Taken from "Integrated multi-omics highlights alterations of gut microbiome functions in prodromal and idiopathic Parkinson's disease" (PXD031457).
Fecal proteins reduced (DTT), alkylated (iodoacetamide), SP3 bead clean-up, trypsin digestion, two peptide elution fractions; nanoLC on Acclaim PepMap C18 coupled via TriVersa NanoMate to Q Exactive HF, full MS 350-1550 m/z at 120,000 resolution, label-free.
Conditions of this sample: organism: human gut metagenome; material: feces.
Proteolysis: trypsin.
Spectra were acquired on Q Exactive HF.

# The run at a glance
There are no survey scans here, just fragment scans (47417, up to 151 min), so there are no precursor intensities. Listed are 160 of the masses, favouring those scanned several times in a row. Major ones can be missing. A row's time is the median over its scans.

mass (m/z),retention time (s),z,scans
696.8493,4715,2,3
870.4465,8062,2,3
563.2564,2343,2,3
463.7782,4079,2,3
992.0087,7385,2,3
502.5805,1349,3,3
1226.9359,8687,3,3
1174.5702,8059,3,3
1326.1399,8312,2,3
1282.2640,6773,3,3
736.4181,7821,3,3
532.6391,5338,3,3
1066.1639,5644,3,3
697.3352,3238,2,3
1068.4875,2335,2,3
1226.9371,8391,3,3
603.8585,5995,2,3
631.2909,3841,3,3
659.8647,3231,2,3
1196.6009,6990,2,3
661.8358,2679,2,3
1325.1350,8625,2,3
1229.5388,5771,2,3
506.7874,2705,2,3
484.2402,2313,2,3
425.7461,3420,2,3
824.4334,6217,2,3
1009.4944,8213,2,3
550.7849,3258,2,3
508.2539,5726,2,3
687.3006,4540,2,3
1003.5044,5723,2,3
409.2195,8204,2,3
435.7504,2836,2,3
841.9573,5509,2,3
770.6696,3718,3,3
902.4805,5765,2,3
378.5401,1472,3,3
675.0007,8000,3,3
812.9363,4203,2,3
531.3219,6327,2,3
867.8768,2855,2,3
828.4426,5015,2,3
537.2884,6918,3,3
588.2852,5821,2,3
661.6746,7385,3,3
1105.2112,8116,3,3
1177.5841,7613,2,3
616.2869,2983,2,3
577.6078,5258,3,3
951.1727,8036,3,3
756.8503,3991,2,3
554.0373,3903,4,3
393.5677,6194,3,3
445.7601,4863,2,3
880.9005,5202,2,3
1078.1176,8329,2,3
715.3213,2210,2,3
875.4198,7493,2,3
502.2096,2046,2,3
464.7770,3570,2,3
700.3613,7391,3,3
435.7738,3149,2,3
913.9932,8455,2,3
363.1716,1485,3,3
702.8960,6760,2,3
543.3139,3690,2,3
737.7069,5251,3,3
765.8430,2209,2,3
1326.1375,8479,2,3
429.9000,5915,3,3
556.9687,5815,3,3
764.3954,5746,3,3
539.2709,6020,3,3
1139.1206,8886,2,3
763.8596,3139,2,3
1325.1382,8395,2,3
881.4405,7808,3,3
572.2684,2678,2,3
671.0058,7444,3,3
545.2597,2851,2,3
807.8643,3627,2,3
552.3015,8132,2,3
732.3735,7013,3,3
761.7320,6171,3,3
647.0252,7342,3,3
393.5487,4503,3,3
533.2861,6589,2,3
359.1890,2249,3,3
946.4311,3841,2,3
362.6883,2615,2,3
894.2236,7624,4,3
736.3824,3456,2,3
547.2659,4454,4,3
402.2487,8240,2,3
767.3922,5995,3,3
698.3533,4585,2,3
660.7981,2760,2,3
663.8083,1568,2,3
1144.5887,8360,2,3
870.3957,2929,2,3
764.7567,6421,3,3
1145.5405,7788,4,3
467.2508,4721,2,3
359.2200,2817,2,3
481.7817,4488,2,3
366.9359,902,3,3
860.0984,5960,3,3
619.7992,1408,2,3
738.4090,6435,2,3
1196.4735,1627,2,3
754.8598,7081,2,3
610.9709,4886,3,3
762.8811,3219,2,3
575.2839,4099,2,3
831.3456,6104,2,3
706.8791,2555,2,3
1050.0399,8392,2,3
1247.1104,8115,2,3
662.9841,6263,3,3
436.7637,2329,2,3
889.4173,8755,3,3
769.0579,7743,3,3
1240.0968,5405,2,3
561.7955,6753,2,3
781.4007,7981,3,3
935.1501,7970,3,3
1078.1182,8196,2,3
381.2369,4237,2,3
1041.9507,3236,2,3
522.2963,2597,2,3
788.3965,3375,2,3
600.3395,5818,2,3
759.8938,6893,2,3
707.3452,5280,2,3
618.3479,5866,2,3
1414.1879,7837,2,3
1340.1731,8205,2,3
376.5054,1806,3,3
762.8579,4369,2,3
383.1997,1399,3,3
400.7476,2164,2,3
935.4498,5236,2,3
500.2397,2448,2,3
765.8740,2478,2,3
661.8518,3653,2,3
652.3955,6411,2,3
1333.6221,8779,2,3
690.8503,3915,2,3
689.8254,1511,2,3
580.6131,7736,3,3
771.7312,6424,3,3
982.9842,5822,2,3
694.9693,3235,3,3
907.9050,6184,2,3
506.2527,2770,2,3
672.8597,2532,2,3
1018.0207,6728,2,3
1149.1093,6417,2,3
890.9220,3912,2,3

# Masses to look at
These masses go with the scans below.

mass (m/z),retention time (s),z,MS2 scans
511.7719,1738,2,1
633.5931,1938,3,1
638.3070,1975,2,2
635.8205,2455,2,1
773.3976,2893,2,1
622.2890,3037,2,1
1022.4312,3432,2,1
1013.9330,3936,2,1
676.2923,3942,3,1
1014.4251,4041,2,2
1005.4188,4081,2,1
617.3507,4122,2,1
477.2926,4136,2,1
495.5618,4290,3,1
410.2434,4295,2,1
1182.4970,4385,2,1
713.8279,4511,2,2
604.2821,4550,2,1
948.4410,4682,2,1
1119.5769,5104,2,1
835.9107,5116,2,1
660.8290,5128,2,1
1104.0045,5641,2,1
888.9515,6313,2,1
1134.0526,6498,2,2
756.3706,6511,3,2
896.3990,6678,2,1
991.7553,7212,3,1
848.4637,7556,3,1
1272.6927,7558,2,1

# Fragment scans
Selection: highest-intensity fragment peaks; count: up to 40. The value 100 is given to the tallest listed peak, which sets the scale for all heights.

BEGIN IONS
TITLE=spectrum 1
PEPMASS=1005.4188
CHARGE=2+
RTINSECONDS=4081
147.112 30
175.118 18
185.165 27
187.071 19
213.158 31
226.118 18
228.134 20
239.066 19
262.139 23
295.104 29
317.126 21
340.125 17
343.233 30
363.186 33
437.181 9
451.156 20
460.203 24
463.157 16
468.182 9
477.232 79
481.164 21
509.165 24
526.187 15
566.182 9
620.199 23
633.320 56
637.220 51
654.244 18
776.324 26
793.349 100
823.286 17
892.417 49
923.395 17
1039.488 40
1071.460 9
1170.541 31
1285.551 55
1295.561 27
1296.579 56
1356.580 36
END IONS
Fragment assignments:
147.112	y1
187.071	b2
262.139	y2
317.126	int(VC[Carbamidomethyl]G)
340.125	int(AN[Ammonia-loss]GN)
363.186	y3
460.203	y4-NH3
477.232	y4
509.165	b6-NH3
526.187	b6
633.320	y6
637.220	b7-NH3
654.244	b7
776.324	y7-NH3
793.349	y7
823.286	b9-NH3
892.417	y8
1039.488	y9
1285.551	y11
1356.580	y12
What it could be:
#1 ADAN[Ammonia-loss]GNQADMFVC[Carbamidomethyl]GVNTDK: 35%
#2 ADANGN[Ammonia-loss]QADMFVC[Carbamidomethyl]GVNTDK: 35%

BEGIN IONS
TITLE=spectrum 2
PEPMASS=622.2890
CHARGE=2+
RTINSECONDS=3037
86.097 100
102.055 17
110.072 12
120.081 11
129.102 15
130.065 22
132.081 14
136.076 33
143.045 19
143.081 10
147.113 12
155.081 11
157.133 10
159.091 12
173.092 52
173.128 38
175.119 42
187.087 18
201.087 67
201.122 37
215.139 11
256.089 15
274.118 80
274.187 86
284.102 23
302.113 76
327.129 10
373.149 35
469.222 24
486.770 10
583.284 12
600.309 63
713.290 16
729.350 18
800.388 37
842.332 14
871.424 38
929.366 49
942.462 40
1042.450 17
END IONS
Fragment assignments:
102.055	E immonium
143.081	int(AA)
159.091	W immonium
173.092	int(AE-CO)
175.119	y1
201.087	int(AE)
274.118	a2
274.187	y2
284.102	b2-H2O
302.113	b2
327.129	int(PND)
373.149	b3
583.284	y5-NH3
600.309	y5
729.350	y6
800.388	y7
871.424	y8
942.462	y9
What it could be:
#1 DWAAAEPNDVR: 99%

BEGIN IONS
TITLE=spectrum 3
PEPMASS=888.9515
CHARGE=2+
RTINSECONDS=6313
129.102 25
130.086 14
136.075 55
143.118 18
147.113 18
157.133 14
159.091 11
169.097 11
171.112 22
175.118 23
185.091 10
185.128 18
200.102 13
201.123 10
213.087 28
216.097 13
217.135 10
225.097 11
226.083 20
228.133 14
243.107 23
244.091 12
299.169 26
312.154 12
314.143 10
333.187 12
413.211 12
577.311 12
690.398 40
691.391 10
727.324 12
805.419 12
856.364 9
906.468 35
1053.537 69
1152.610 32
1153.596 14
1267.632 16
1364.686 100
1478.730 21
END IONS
Fragment assignments:
143.118	a2
157.133	int(IA-CO)
171.112	b2
175.118	y1
185.091	int(PD-CO)
185.128	int(IA)
200.102	int(AQ)
213.087	int(PD)
243.107	int(QN)
299.169	b3
312.154	int(PDV)
314.143	int(AQN)
333.187	y3
413.211	b4
577.311	y5
690.398	y6
805.419	y7
906.468	y8
1053.537	y9
1152.610	y10
1267.632	y11
1364.686	y12
1478.730	y13
What it could be:
#1 VAQNPDVFTDIMIASR: 99%

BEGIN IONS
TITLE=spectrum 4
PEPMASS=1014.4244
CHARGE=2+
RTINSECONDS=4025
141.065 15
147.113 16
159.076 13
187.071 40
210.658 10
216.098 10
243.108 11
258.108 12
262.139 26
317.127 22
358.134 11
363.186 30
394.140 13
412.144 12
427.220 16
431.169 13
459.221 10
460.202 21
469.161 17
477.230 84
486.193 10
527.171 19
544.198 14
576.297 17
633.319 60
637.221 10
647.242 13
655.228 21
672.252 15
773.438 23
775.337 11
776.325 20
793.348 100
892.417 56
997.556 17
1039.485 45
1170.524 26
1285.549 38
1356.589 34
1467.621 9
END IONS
Fragment assignments:
147.113	y1
159.076	a2
187.071	b2
216.098	int(NT)
243.108	int(NQ)
258.108	b3
262.139	y2
317.127	int(VC[Carbamidomethyl]G)
358.134	int(AN[Deamidated]GN)
363.186	y3
394.140	int(DMF)
412.144	b5-H2O
431.169	int(C[Carbamidomethyl]GVN)
459.221	y4-H2O
460.202	y4-NH3
477.230	y4
527.171	b6-NH3
544.198	b6
576.297	y5
633.319	y6
655.228	b7-NH3
672.252	b7
775.337	y7-H2O
776.325	y7-NH3
793.348	y7
892.417	y8
1039.485	y9
1170.524	y10
1285.549	y11
1356.589	y12
1467.621	y13-NH3
What it could be:
#1 ADAN[Deamidated]GNQADMFVC[Carbamidomethyl]GVNTDK: 95%

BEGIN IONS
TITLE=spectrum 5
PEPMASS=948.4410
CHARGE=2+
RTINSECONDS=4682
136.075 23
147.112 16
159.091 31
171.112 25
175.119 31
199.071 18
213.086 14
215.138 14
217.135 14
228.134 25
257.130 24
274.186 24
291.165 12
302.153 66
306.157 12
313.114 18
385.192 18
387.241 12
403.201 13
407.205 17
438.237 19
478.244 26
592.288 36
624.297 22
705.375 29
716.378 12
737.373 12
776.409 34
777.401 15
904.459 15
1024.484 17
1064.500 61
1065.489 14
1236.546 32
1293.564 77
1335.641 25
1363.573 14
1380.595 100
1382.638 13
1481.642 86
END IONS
Fragment assignments:
171.112	b2
175.119	y1
215.138	int(LT)
228.134	int(LN)
302.153	b3
306.157	y2
403.201	int(GMLT)
407.205	y3
478.244	y4
592.288	y5
705.375	y6
776.409	y7
904.459	y8
1064.500	y9
1236.546	y11
1293.564	y12
1363.573	y13-NH3
1380.595	y13
1481.642	y14
What it could be:
#1 IGMLTSGGDC[Carbamidomethyl]QALNATMR: 99%

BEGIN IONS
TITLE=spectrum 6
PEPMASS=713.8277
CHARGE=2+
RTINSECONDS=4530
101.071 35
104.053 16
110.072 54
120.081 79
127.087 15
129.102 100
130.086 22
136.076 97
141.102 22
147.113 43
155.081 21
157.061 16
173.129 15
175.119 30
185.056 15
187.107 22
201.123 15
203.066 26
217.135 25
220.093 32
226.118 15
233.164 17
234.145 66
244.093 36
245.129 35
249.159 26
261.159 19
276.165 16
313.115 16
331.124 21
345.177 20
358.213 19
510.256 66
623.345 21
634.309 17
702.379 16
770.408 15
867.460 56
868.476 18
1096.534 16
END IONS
Fragment assignments:
101.071	Q immonium
120.081	F immonium
129.102	y1-H2O
130.086	y1-NH3
147.113	y1
185.056	b2-H2O
203.066	b2
234.145	y2
313.115	b3-H2O
331.124	b3
345.177	y3-H2O
358.213	int(PFI)
510.256	y4
623.345	y5
770.408	y6
867.460	y7
1096.534	y9
What it could be:
#1 SDQDNPFIFESK: 99%

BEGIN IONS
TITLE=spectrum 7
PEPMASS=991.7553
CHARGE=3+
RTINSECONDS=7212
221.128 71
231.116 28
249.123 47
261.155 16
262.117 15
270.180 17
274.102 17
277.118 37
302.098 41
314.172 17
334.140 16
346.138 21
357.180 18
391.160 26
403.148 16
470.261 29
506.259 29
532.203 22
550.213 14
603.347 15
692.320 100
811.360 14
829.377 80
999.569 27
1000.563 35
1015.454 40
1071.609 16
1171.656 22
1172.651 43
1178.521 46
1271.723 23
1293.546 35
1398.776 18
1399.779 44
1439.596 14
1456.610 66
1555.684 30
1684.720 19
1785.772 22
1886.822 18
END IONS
Fragment assignments:
221.128	a2
249.123	b2
261.155	y2
262.117	int(NF)
274.102	int(TDG)
277.118	int(EF)
302.098	int(DGE)
334.140	int(GEF)
346.138	b3-H2O
391.160	int(FEN)
403.148	int(TDGE)
506.259	y5
532.203	b5-H2O
550.213	b5
692.320	y7
829.377	y8
1015.454	y9
1178.521	y10
1293.546	y11
1439.596	y12-NH3
1456.610	y12
1555.684	y13
1684.720	y14
1785.772	y15
1886.822	y16
What it could be:
#1 FTDGEFENFTTEVYDYWHGEGTSNK: 99%

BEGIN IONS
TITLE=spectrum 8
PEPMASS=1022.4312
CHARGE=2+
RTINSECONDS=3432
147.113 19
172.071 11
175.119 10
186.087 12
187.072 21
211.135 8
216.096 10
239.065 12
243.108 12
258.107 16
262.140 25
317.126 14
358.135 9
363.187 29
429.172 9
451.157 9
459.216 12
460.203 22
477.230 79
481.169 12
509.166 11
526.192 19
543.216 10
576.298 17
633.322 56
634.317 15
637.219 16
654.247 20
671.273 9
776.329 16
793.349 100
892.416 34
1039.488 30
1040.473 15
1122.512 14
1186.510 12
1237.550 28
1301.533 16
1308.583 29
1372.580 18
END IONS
Fragment assignments:
147.113	y1
172.071	int(NG)
186.087	int(AN)
187.072	b2
216.096	int(NT)
243.108	int(NQ)
258.107	b3
262.140	y2
317.126	int(VC[Carbamidomethyl]G)
358.135	int(DANG)
363.187	y3
429.172	b5
459.216	y4-H2O
460.203	y4-NH3
477.230	y4
526.192	b6-NH3
543.216	b6
576.298	y5
633.322	y6
654.247	b7-NH3
671.273	b7
776.329	y7-NH3
793.349	y7
892.416	y8
1039.488	y9
1186.510	y10
1237.550	y11-CH4SO
1301.533	y11
1308.583	y12-CH4SO
1372.580	y12
What it could be:
#1 ADANGNQADM[Oxidation]FVC[Carbamidomethyl]GVNTDK as its M+1 isotope: 99%

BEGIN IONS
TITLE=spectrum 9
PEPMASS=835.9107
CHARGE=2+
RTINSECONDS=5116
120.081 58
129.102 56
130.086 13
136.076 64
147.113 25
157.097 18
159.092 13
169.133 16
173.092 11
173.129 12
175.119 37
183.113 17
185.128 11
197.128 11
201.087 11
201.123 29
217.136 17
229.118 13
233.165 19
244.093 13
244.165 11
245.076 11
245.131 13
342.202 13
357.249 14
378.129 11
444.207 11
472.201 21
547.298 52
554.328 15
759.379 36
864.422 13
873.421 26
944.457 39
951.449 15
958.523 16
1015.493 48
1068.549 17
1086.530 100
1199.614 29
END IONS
Fragment assignments:
129.102	a2
157.097	b2
159.092	W immonium
175.119	y1
185.128	int(AI)
201.123	int(VE-CO)
229.118	int(VE)
245.076	int(ED)
444.207	a5
472.201	b5
547.298	y4
759.379	y6
873.421	y7
944.457	y8
1015.493	y9
1086.530	y10
1199.614	y11
What it could be:
#1 GVEDAIAAANPDWSVR: 99%

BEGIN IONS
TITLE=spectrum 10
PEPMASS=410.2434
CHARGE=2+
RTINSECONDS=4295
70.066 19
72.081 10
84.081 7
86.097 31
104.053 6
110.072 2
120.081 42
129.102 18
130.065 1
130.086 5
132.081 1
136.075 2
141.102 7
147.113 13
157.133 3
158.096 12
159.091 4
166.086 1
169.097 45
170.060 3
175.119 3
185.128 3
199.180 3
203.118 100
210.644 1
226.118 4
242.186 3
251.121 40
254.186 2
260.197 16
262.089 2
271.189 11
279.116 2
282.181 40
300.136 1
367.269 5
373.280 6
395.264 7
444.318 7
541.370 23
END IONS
Fragment assignments:
70.066	P immonium
84.081	K-NH3 immonium
86.097	L/I immonium
104.053	M immonium
120.081	F immonium
129.102	y1-H2O
130.086	y1-NH3
141.102	int(PA-CO)
147.113	y1
157.133	int(AI-CO)
169.097	int(PA)
185.128	int(AI)
242.186	y2-H2O
251.121	a2
260.197	y2
271.189	y5++
279.116	b2
282.181	int(PAI)
300.136	int(MPA)
373.280	y3
395.264	int(PAIL)
444.318	y4
541.370	y5
What it could be:
#1 FMPAILK: 90%

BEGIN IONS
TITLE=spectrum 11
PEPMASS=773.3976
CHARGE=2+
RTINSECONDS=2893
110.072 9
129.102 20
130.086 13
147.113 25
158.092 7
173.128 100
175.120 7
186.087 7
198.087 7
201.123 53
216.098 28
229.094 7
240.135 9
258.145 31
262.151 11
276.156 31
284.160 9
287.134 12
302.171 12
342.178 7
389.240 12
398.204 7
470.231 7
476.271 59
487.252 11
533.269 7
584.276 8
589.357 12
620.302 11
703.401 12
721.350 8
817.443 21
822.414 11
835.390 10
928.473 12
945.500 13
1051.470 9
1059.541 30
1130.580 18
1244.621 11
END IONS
Fragment assignments:
129.102	y1-H2O
130.086	y1-NH3
147.113	y1
158.092	int(NA-CO)
173.128	a2
186.087	int(NA)
198.087	int(TN-H2O)
201.123	b2
216.098	int(TN)
229.094	int(NN)
258.145	y2-H2O
276.156	y2
284.160	b3-H2O
287.134	int(TNA)
302.171	b3
342.178	int(NNI)
389.240	y3
398.204	b4-H2O
476.271	y4
487.252	b5
589.357	y5
703.401	y6
817.443	y7
928.473	y8-NH3
945.500	y8
1059.541	y9
1130.580	y10
1244.621	y11
What it could be:
#1 SLTNANQNNISIEK: 99%

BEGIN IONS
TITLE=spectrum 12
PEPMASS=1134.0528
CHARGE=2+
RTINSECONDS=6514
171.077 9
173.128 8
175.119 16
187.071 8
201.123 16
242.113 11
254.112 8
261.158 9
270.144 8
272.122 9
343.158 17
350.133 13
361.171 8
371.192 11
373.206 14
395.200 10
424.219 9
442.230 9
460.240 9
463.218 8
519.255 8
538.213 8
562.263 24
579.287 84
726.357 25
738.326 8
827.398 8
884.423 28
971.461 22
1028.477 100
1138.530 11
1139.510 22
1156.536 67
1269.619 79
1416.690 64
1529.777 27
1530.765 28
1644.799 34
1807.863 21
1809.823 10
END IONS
Fragment assignments:
173.128	a2
175.119	y1
201.123	b2
242.113	int(PSG)
261.158	int(LF)
270.144	b3-H2O
350.133	int(AYD)
361.171	int(TSTA)
371.192	b4-H2O
395.200	y3
442.230	b5-H2O
460.240	b5
463.218	int(AYDL)
562.263	y5-NH3
579.287	y5
726.357	y6
738.326	b7
827.398	y7
884.423	y8
971.461	y9
1028.477	y10
1138.530	y11-H2O
1139.510	y11-NH3
1156.536	y11
1269.619	y12
1416.690	y13
1529.777	y14
1644.799	y15
1807.863	y16
What it could be:
#1 VTSTAYDLFLQGSGTFPSGYR: 99%

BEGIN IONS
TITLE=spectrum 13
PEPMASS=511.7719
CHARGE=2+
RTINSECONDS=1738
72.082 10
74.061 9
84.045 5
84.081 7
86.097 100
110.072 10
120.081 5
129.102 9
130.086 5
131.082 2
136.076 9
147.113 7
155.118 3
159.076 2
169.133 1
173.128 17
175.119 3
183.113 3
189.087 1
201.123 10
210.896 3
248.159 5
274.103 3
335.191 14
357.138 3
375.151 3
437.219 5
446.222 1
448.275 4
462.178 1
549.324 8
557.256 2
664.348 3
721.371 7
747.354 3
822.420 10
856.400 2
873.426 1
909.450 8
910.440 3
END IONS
Fragment assignments:
74.061	T immonium
84.081	K-NH3 immonium
86.097	L/I immonium
129.102	y1-H2O
130.086	y1-NH3
131.082	int(TG-CO)
147.113	y1
159.076	int(TG)
173.128	a2
183.113	b2-H2O
189.087	int(ST)
201.123	b2
248.159	y2
274.103	int(TGD)
335.191	y3
375.151	int(TGDT)
446.222	y9-H2O++
448.275	y4
549.324	y5
557.256	b6-H2O
664.348	y6
721.371	y7
822.420	y8
909.450	y9
What it could be:
#1 ISTGDTISTK: 99%

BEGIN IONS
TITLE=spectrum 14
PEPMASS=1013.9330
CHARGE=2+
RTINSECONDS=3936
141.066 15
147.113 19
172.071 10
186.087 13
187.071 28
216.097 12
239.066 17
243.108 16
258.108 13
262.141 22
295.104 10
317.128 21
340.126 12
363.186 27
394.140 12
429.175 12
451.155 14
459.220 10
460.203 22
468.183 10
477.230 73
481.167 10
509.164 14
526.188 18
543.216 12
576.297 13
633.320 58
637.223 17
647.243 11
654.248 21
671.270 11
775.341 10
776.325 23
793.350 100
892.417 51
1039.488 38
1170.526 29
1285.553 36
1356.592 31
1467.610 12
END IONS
Relative to scan 4, this peptide measures about 0.98 Da lighter. Shared peaks include that scan's y5, y6, y7, y8, y9, y10, y11 and y12. Moved by the same mass: that scan's b6 to 543.216, b7 to 671.270.
Fragment assignments:
147.113	y1
172.071	int(NG)
186.087	int(AN)
187.071	b2
216.097	int(NT)
243.108	int(NQ)
258.108	b3
262.141	y2
317.128	int(VC[Carbamidomethyl]G)
363.186	y3
394.140	int(DMF)
429.175	b5
459.220	y4-H2O
460.203	y4-NH3
477.230	y4
526.188	b6-NH3
543.216	b6
576.297	y5
633.320	y6
654.248	b7-NH3
671.270	b7
775.341	y7-H2O
776.325	y7-NH3
793.350	y7
892.417	y8
1039.488	y9
1170.526	y10
1285.553	y11
1356.592	y12
1467.610	y13-NH3
What it could be:
#1 ADANGNQADMFVC[Carbamidomethyl]GVNTDK: 99%

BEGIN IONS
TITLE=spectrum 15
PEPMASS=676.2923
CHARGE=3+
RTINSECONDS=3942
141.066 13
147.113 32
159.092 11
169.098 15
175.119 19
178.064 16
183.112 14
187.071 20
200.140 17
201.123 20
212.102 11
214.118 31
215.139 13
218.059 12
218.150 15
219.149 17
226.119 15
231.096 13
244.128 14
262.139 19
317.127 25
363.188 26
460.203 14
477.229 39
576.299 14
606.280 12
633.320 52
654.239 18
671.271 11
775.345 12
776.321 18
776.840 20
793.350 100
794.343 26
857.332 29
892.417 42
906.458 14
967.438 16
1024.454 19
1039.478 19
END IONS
Same neutral mass as scan 14, at another charge and at about the same time. Shared peaks include scan 14's y2, y3, y4, y5, y6, y7, y8 and y9.
Fragment assignments:
147.113	y1
187.071	b2
214.118	int(VN)
218.059	int(C[Carbamidomethyl]G)
244.128	y2-H2O
262.139	y2
317.127	int(VC[Carbamidomethyl]G)
363.188	y3
460.203	y4-NH3
477.229	y4
576.299	y5
633.320	y6
654.239	b7-NH3
671.271	b7
775.345	y7-H2O
776.321	y7-NH3
793.350	y7
857.332	b9
892.417	y8
1039.478	y9
What it could be:
#1 ADANGNQADMFVC[Carbamidomethyl]GVNTDK: 99%

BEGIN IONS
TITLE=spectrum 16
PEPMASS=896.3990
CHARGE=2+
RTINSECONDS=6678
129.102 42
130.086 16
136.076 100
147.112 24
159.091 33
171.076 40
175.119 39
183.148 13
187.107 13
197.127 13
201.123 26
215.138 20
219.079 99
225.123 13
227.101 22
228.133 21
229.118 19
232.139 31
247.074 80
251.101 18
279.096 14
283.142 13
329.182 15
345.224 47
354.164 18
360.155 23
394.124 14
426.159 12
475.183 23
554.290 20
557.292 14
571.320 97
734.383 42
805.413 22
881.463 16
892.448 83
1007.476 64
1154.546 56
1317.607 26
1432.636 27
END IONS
Fragment assignments:
136.076	Y immonium
175.119	y1
201.123	int(LD-CO)
219.079	a2
227.101	int(PE)
229.118	int(LD)
232.139	y2
247.074	b2
251.101	int(DY-CO)
279.096	int(DY)
345.224	y3
360.155	b3
475.183	b4
554.290	y5-NH3
571.320	y5
734.383	y6
805.413	y7
892.448	y8
1007.476	y9
1154.546	y10
1317.607	y11
1432.636	y12
What it could be:
#1 DMLDYFDSAYPEIGR: 99%

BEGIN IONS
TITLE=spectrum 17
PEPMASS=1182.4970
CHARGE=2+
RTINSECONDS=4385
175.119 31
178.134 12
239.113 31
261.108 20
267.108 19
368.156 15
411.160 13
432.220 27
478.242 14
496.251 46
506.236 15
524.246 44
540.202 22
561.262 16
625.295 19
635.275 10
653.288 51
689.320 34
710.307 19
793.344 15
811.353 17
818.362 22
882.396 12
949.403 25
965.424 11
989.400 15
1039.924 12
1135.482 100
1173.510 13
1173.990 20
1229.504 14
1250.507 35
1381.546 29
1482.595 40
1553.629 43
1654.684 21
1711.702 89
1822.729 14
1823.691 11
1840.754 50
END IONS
Fragment assignments:
175.119	y1
239.113	int(TH)
267.108	int(HE)
368.156	int(THE)
411.160	int(GDTH)
432.220	y3
496.251	a5
506.236	b5-H2O
524.246	b5
561.262	y4
625.295	a6
635.275	b6-H2O
653.288	b6
689.320	y5
710.307	b7
793.344	b8-H2O
811.353	b8
818.362	y6
882.396	b9
949.403	y7
965.424	b10-H2O
989.400	y16++
1039.924	y17++
1135.482	y8
1173.990	parent-NH3++
1229.504	b12
1250.507	y9
1381.546	y10
1482.595	y11
1553.629	y12
1654.684	y13
1711.702	y14
1822.729	y15-H2O
1840.754	y15
What it could be:
#1 IGDTHEGTATMDWMEQEQER: 99%

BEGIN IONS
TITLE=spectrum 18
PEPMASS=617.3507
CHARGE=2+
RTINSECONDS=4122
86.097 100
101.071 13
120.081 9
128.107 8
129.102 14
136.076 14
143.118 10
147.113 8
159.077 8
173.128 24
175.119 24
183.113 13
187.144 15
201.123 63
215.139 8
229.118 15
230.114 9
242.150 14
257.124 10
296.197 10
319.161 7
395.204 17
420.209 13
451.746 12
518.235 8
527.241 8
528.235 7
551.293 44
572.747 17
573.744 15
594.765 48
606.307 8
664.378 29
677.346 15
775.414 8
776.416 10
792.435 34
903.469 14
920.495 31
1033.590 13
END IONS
Fragment assignments:
86.097	L/I immonium
101.071	Q immonium
136.076	Y immonium
173.128	a2
175.119	y1
183.113	b2-H2O
187.144	int(TI-CO)
201.123	b2
215.139	int(TI)
242.150	int(IQ)
257.124	int(QQ)
296.197	b3-H2O
395.204	y3
551.293	y5
664.378	y6
775.414	y7-NH3
792.435	y7
903.469	y8-NH3
920.495	y8
What it could be:
#1 VTIQQIGVGYR: 99%

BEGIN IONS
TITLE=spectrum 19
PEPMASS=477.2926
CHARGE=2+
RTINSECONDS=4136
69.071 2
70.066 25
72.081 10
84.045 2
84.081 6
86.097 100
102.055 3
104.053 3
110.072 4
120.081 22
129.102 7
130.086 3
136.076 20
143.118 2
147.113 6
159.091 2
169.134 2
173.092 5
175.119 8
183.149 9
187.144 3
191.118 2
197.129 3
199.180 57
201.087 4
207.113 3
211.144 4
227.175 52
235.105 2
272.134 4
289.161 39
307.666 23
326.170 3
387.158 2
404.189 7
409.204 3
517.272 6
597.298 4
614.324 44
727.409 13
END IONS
Fragment assignments:
70.066	P immonium
86.097	L/I immonium
175.119	y1
183.149	int(LP-CO)
199.180	a2
211.144	int(LP)
227.175	b2
272.134	y2-NH3
289.161	y2
307.666	y5++
326.170	int(PLD)
387.158	y3-NH3
404.189	y3
517.272	y4
597.298	y5-NH3
614.324	y5
727.409	y6
What it could be:
#1 LLLPLDNR: 95%

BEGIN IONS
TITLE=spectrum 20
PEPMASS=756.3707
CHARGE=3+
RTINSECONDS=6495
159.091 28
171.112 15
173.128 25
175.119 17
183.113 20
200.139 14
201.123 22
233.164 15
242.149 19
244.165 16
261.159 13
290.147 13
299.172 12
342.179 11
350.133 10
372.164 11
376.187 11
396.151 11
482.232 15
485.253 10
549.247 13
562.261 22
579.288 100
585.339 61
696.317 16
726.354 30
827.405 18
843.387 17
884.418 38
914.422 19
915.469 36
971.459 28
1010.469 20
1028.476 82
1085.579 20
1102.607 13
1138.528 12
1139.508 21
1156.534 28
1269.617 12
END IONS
The same neutral mass as scan 12, in a different charge state and at about the same time. The peaks in common include that scan's y5, y6, y7, y8, y9, y10, y11 and y12.
Fragment assignments:
173.128	a2
175.119	y1
183.113	b2-H2O
201.123	b2
233.164	int(LF-CO)
242.149	int(LQ)
261.159	int(LF)
290.147	y5++
299.172	int(LQG)
350.133	int(AYD)
376.187	int(DLF)
482.232	y4
562.261	y5-NH3
579.288	y5
726.354	y6
827.405	y7
884.418	y8
971.459	y9
1010.469	y10-H2O
1028.476	y10
1138.528	y11-H2O
1139.508	y11-NH3
1156.534	y11
1269.617	y12
What it could be:
#1 VTSTAYDLFLQGSGTFPSGYR: 99%

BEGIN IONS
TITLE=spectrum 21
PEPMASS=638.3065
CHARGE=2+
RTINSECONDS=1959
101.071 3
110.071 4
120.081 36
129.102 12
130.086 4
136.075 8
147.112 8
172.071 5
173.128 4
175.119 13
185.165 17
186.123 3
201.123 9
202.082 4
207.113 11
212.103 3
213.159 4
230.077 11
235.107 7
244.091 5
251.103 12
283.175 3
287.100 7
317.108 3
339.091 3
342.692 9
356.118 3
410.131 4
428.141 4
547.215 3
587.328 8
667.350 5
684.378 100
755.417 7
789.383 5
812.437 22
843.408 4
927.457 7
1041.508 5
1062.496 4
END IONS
Fragment assignments:
101.071	Q immonium
120.081	F immonium
175.119	y1
202.082	int(SN)
207.113	a2
212.103	int(PGG)
230.077	int(ND)
235.107	b2
244.091	int(DGA)
287.100	int(NDG)
317.108	int(SND)
342.692	y7++
587.328	y6
667.350	y7-NH3
684.378	y7
755.417	y8
812.437	y9
927.457	y10
1041.508	y11
What it could be:
#1 FSNDGAPGGVAQR: 99%

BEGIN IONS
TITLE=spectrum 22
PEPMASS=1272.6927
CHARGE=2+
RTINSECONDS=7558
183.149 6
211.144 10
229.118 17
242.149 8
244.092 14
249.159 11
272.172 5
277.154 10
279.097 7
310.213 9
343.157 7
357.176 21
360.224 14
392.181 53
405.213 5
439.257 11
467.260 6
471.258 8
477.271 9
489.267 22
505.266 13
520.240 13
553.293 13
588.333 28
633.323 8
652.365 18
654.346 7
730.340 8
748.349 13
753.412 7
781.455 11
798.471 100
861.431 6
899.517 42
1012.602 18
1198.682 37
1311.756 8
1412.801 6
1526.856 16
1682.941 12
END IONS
Fragment assignments:
183.149	int(PI-CO)
211.144	int(PI)
229.118	b2
242.149	int(LQ)
244.092	int(QD)
249.159	int(YL-CO)
277.154	int(YL)
279.097	int(DY)
310.213	int(PIV)
357.176	int(LQD)
360.224	y3
392.181	b3
405.213	int(YLQ)
439.257	int(PIVE)
471.258	y4-H2O
477.271	a4
489.267	y4
505.266	b4
520.240	int(DYLQ)
553.293	int(PIVEN)
588.333	y5
633.323	b5
652.365	int(PIVENV)
730.340	b6-H2O
748.349	b6
798.471	y7
861.431	b7
899.517	y8
1012.602	y9
1198.682	y10
1311.756	y11
1412.801	y12
1526.856	y13
1682.941	y15
What it could be:
#1 LDYLQDLGVNTIWITPIVENVK as its M+1 isotope: 99%

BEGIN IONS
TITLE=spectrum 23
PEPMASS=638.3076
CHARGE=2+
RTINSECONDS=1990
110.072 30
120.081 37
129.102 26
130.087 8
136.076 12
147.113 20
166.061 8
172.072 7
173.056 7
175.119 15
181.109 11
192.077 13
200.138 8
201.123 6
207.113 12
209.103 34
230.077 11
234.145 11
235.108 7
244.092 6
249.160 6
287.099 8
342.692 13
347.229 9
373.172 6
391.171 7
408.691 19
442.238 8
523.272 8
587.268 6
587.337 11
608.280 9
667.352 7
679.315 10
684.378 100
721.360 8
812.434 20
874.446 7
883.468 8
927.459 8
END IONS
The same precursor as scan 21. The peaks in common include scan 21's b2, y1, y7, y7++, y9 and y10.
Fragment assignments:
120.081	F immonium
173.056	int(DG)
175.119	y1
207.113	a2
230.077	int(ND)
235.108	b2
244.092	int(DGA)
287.099	int(NDG)
342.692	y7++
667.352	y7-NH3
684.378	y7
812.434	y9
927.459	y10
What it could be:
#1 FSNDGAPGGVAQR: 99%

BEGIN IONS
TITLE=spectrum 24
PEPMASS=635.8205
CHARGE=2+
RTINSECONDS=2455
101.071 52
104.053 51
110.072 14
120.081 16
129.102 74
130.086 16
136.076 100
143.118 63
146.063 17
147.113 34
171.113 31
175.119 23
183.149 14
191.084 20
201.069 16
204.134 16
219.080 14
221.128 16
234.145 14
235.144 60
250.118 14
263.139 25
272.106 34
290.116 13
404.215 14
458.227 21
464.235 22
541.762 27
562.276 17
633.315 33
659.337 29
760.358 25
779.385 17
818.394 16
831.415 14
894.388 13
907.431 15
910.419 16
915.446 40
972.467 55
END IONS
Fragment assignments:
101.071	Q immonium
143.118	a2
171.113	b2
175.119	y1
458.227	y8++
562.276	y4
633.315	y5
818.394	y7
915.446	y8
972.467	y9
What it could be:
#1 GIQGPGQAC[Carbamidomethyl]NLR: 99%

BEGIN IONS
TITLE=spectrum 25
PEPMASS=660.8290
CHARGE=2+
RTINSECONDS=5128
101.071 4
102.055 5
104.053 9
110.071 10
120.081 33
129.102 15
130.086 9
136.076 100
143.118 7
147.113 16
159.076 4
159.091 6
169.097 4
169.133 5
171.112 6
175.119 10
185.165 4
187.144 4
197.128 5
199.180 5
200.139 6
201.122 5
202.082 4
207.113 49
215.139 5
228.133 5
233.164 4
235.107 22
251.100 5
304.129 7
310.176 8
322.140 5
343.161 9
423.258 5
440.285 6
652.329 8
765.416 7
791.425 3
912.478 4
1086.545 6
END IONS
Fragment assignments:
120.081	F immonium
129.102	y1-H2O
130.086	y1-NH3
136.076	Y immonium
147.113	y1
159.076	int(AS)
200.139	int(IN-CO)
207.113	a2
228.133	int(IN)
235.107	b2
304.129	b3-H2O
310.176	y2
322.140	b3
343.161	int(IND)
423.258	y3
652.329	y5
765.416	y6
912.478	y7
1086.545	y9
What it could be:
#1 YASSFINDLYK: 99%

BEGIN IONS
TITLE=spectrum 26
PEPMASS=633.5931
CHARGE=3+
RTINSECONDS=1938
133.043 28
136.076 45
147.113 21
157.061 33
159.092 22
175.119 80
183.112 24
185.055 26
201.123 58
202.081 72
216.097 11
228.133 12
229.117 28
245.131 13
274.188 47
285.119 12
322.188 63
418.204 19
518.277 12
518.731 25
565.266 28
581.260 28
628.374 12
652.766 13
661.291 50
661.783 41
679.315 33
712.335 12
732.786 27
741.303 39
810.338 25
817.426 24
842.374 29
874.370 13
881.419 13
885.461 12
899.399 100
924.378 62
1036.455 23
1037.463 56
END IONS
Fragment assignments:
133.043	C(cam) immonium
136.076	Y immonium
175.119	y1
185.055	b2-NH3
202.081	b2
216.097	int(NT)
285.119	b3-H2O
322.188	y2
518.731	y8++
565.266	y4
652.766	y12-NH3++
661.291	y12++
679.315	y5
732.786	y13-NH3++
741.303	y13++
842.374	y6
899.399	y7
1036.455	y8
1037.463	y8 iso1
What it could be:
#1 SNTNC[Carbamidomethyl]GGGNHGYNNEFR as its M+1 isotope: 99%

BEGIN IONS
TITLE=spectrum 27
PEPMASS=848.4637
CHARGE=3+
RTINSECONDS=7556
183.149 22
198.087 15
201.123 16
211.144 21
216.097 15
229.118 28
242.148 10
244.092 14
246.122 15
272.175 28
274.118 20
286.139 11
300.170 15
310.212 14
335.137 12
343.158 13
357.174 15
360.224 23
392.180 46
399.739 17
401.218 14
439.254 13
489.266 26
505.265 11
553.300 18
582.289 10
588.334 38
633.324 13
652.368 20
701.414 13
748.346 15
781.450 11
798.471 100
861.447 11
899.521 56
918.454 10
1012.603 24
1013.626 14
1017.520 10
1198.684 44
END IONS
Fragment assignments:
183.149	int(PI-CO)
198.087	int(NT-H2O)
201.123	a2
211.144	int(PI)
216.097	int(NT)
229.118	b2
242.148	int(LQ)
244.092	int(QD)
272.175	int(IW-CO)
286.139	int(DLG)
300.170	int(IW)
310.212	int(PIV)
343.158	int(VEN)
357.174	int(LQD)
360.224	y3
392.180	b3
399.739	y7++
401.218	int(TIW)
439.254	int(PIVE)
489.266	y4
505.265	b4
553.300	int(PIVEN)
588.334	y5
633.324	b5
652.368	int(PIVENV)
701.414	y6
748.346	b6
781.450	y7-NH3
798.471	y7
899.521	y8
918.454	b8
1012.603	y9
1017.520	b9
1198.684	y10
What it could be:
#1 LDYLQDLGVNTIWITPIVENVK: 99%

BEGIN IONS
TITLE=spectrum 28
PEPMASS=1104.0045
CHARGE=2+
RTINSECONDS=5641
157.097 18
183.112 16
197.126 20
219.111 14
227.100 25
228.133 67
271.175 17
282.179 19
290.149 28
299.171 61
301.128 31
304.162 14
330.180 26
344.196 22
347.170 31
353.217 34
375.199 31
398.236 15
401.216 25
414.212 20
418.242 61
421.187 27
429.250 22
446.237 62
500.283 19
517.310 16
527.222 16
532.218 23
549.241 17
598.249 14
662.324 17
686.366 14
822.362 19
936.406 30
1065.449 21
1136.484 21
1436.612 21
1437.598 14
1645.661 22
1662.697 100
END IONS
Fragment assignments:
157.097	b2
197.126	int(VP)
219.111	int(AF)
227.100	int(PE)
228.133	b3
271.175	a4
290.149	int(AAF)
299.171	b4
301.128	int(WN)
344.196	int(FVP)
418.242	a5
421.187	y3
446.237	b5
527.222	int(PEWN)
532.218	y4-NH3
549.241	y4
662.324	y5
822.362	y6
936.406	y7
1065.449	y8
1136.484	y9
1436.612	y11
1645.661	y13-NH3
1662.697	y13
What it could be:
#1 GVAAFVPEWNAENC[Carbamidomethyl]IQC[Carbamidomethyl]NK: 99%

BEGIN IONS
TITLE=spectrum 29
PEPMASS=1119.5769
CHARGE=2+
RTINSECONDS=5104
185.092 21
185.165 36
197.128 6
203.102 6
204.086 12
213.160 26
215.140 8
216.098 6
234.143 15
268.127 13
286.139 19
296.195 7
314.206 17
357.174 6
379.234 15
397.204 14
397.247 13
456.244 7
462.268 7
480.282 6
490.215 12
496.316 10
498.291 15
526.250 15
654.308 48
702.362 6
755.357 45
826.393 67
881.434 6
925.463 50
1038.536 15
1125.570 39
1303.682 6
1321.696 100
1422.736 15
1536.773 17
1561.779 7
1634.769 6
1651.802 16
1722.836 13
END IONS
Fragment assignments:
185.092	int(TT-H2O)
185.165	a2
197.128	int(PV)
203.102	int(TT)
213.160	b2
215.140	int(IT)
216.098	int(NT)
234.143	y2
296.195	b3-H2O
314.206	b3
397.204	y3
397.247	b4-H2O
498.291	b5-H2O
526.250	y4
654.308	y6
702.362	b7
755.357	y7
826.393	y8
925.463	y9
1038.536	y10
1125.570	y11
1303.682	y13-H2O
1321.696	y13
1422.736	y14
1536.773	y15
1634.769	y16-NH3
1651.802	y16
1722.836	y17
What it could be:
#1 VITTTADNTPVSIVATGAEYSK: 99%

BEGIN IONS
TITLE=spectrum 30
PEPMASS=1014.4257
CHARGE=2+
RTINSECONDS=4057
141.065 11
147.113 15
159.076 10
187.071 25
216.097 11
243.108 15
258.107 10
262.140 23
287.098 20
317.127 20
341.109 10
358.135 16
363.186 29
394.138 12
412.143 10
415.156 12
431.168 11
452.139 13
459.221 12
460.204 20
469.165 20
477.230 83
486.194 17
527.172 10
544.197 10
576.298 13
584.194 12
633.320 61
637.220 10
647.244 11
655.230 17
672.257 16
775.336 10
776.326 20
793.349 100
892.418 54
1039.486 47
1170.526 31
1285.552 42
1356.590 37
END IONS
Same precursor as scan 4. Shared peaks include that scan's y5, y6, y7, y8, y9, y10, y11 and y12.
Fragment assignments:
147.113	y1
159.076	a2
187.071	b2
216.097	int(NT)
243.108	int(NQ)
258.107	b3
262.140	y2
287.098	int(N[Deamidated]GN)
317.127	int(VC[Carbamidomethyl]G)
358.135	int(AN[Deamidated]GN)
363.186	y3
412.143	b5-H2O
415.156	int(N[Deamidated]GNQ)
431.168	int(C[Carbamidomethyl]GVN)
459.221	y4-H2O
460.204	y4-NH3
477.230	y4
527.172	b6-NH3
544.197	b6
576.298	y5
633.320	y6
655.230	b7-NH3
672.257	b7
775.336	y7-H2O
776.326	y7-NH3
793.349	y7
892.418	y8
1039.486	y9
1170.526	y10
1285.552	y11
1356.590	y12
What it could be:
#1 ADAN[Deamidated]GNQADMFVC[Carbamidomethyl]GVNTDK: 95%

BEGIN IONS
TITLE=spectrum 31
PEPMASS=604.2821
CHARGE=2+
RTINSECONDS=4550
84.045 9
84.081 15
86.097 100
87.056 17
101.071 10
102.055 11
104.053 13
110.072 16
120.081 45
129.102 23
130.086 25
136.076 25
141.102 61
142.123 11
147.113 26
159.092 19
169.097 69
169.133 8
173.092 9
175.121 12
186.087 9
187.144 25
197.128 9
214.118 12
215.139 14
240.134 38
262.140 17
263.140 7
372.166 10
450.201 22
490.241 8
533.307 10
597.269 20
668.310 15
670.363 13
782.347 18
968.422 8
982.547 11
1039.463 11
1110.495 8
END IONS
Fragment assignments:
84.081	K-NH3 immonium
87.056	N immonium
104.053	M immonium
120.081	F immonium
129.102	y1-H2O
130.086	y1-NH3
141.102	a2
147.113	y1
159.092	W immonium
169.097	b2
186.087	int(NA)
240.134	b3
262.140	y2
372.166	int(AWN)
450.201	y4
597.269	y5
668.310	y6
782.347	y7
968.422	y8
1039.463	y9
1110.495	y10
What it could be:
#1 PAAWNAFGMDK: 99%

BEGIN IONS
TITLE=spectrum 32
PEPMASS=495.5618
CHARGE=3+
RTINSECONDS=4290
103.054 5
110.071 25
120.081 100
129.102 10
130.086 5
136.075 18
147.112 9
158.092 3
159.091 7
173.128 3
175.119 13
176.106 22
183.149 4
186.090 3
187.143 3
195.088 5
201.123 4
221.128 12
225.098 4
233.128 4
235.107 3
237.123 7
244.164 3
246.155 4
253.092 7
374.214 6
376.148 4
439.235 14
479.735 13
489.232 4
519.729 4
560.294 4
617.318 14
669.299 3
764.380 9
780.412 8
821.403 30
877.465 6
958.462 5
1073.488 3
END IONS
Fragment assignments:
110.071	H immonium
120.081	F immonium
136.075	Y immonium
158.092	y1-NH3
159.091	W immonium
175.119	y1
195.088	int(HG)
221.128	a2
225.098	int(DH-CO)
246.155	y2
253.092	int(DH)
374.214	y3
479.735	y8++
560.294	y4
617.318	y5
669.299	y11++
764.380	y6
821.403	y7
958.462	y8
1073.488	y9
What it could be:
#1 FTYDHGFGWQAR: 99%

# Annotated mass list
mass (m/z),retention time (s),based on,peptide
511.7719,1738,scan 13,ISTGDTISTK
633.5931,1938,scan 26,SNTNC[Carbamidomethyl]GGGNHGYNNEFR as its M+1 isotope
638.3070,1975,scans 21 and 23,FSNDGAPGGVAQR
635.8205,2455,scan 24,GIQGPGQAC[Carbamidomethyl]NLR
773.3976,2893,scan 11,SLTNANQNNISIEK
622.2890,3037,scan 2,DWAAAEPNDVR
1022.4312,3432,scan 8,ADANGNQADM[Oxidation]FVC[Carbamidomethyl]GVNTDK as its M+1 isotope
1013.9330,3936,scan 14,ADANGNQADMFVC[Carbamidomethyl]GVNTDK
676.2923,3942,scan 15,ADANGNQADMFVC[Carbamidomethyl]GVNTDK
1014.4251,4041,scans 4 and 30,ADAN[Deamidated]GNQADMFVC[Carbamidomethyl]GVNTDK
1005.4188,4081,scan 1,ADAN[Ammonia-loss]GNQADMFVC[Carbamidomethyl]GVNTDK (only a guess)
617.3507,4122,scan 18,VTIQQIGVGYR
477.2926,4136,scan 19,LLLPLDNR
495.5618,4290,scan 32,FTYDHGFGWQAR
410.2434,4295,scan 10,FMPAILK
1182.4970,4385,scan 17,IGDTHEGTATMDWMEQEQER
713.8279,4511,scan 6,SDQDNPFIFESK
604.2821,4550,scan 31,PAAWNAFGMDK
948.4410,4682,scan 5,IGMLTSGGDC[Carbamidomethyl]QALNATMR
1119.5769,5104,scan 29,VITTTADNTPVSIVATGAEYSK
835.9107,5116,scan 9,GVEDAIAAANPDWSVR
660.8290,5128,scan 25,YASSFINDLYK
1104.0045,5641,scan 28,GVAAFVPEWNAENC[Carbamidomethyl]IQC[Carbamidomethyl]NK
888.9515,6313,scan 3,VAQNPDVFTDIMIASR
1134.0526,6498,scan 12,VTSTAYDLFLQGSGTFPSGYR
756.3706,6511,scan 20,VTSTAYDLFLQGSGTFPSGYR
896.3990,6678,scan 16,DMLDYFDSAYPEIGR
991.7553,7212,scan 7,FTDGEFENFTTEVYDYWHGEGTSNK
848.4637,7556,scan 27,LDYLQDLGVNTIWITPIVENVK
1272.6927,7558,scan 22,LDYLQDLGVNTIWITPIVENVK as its M+1 isotope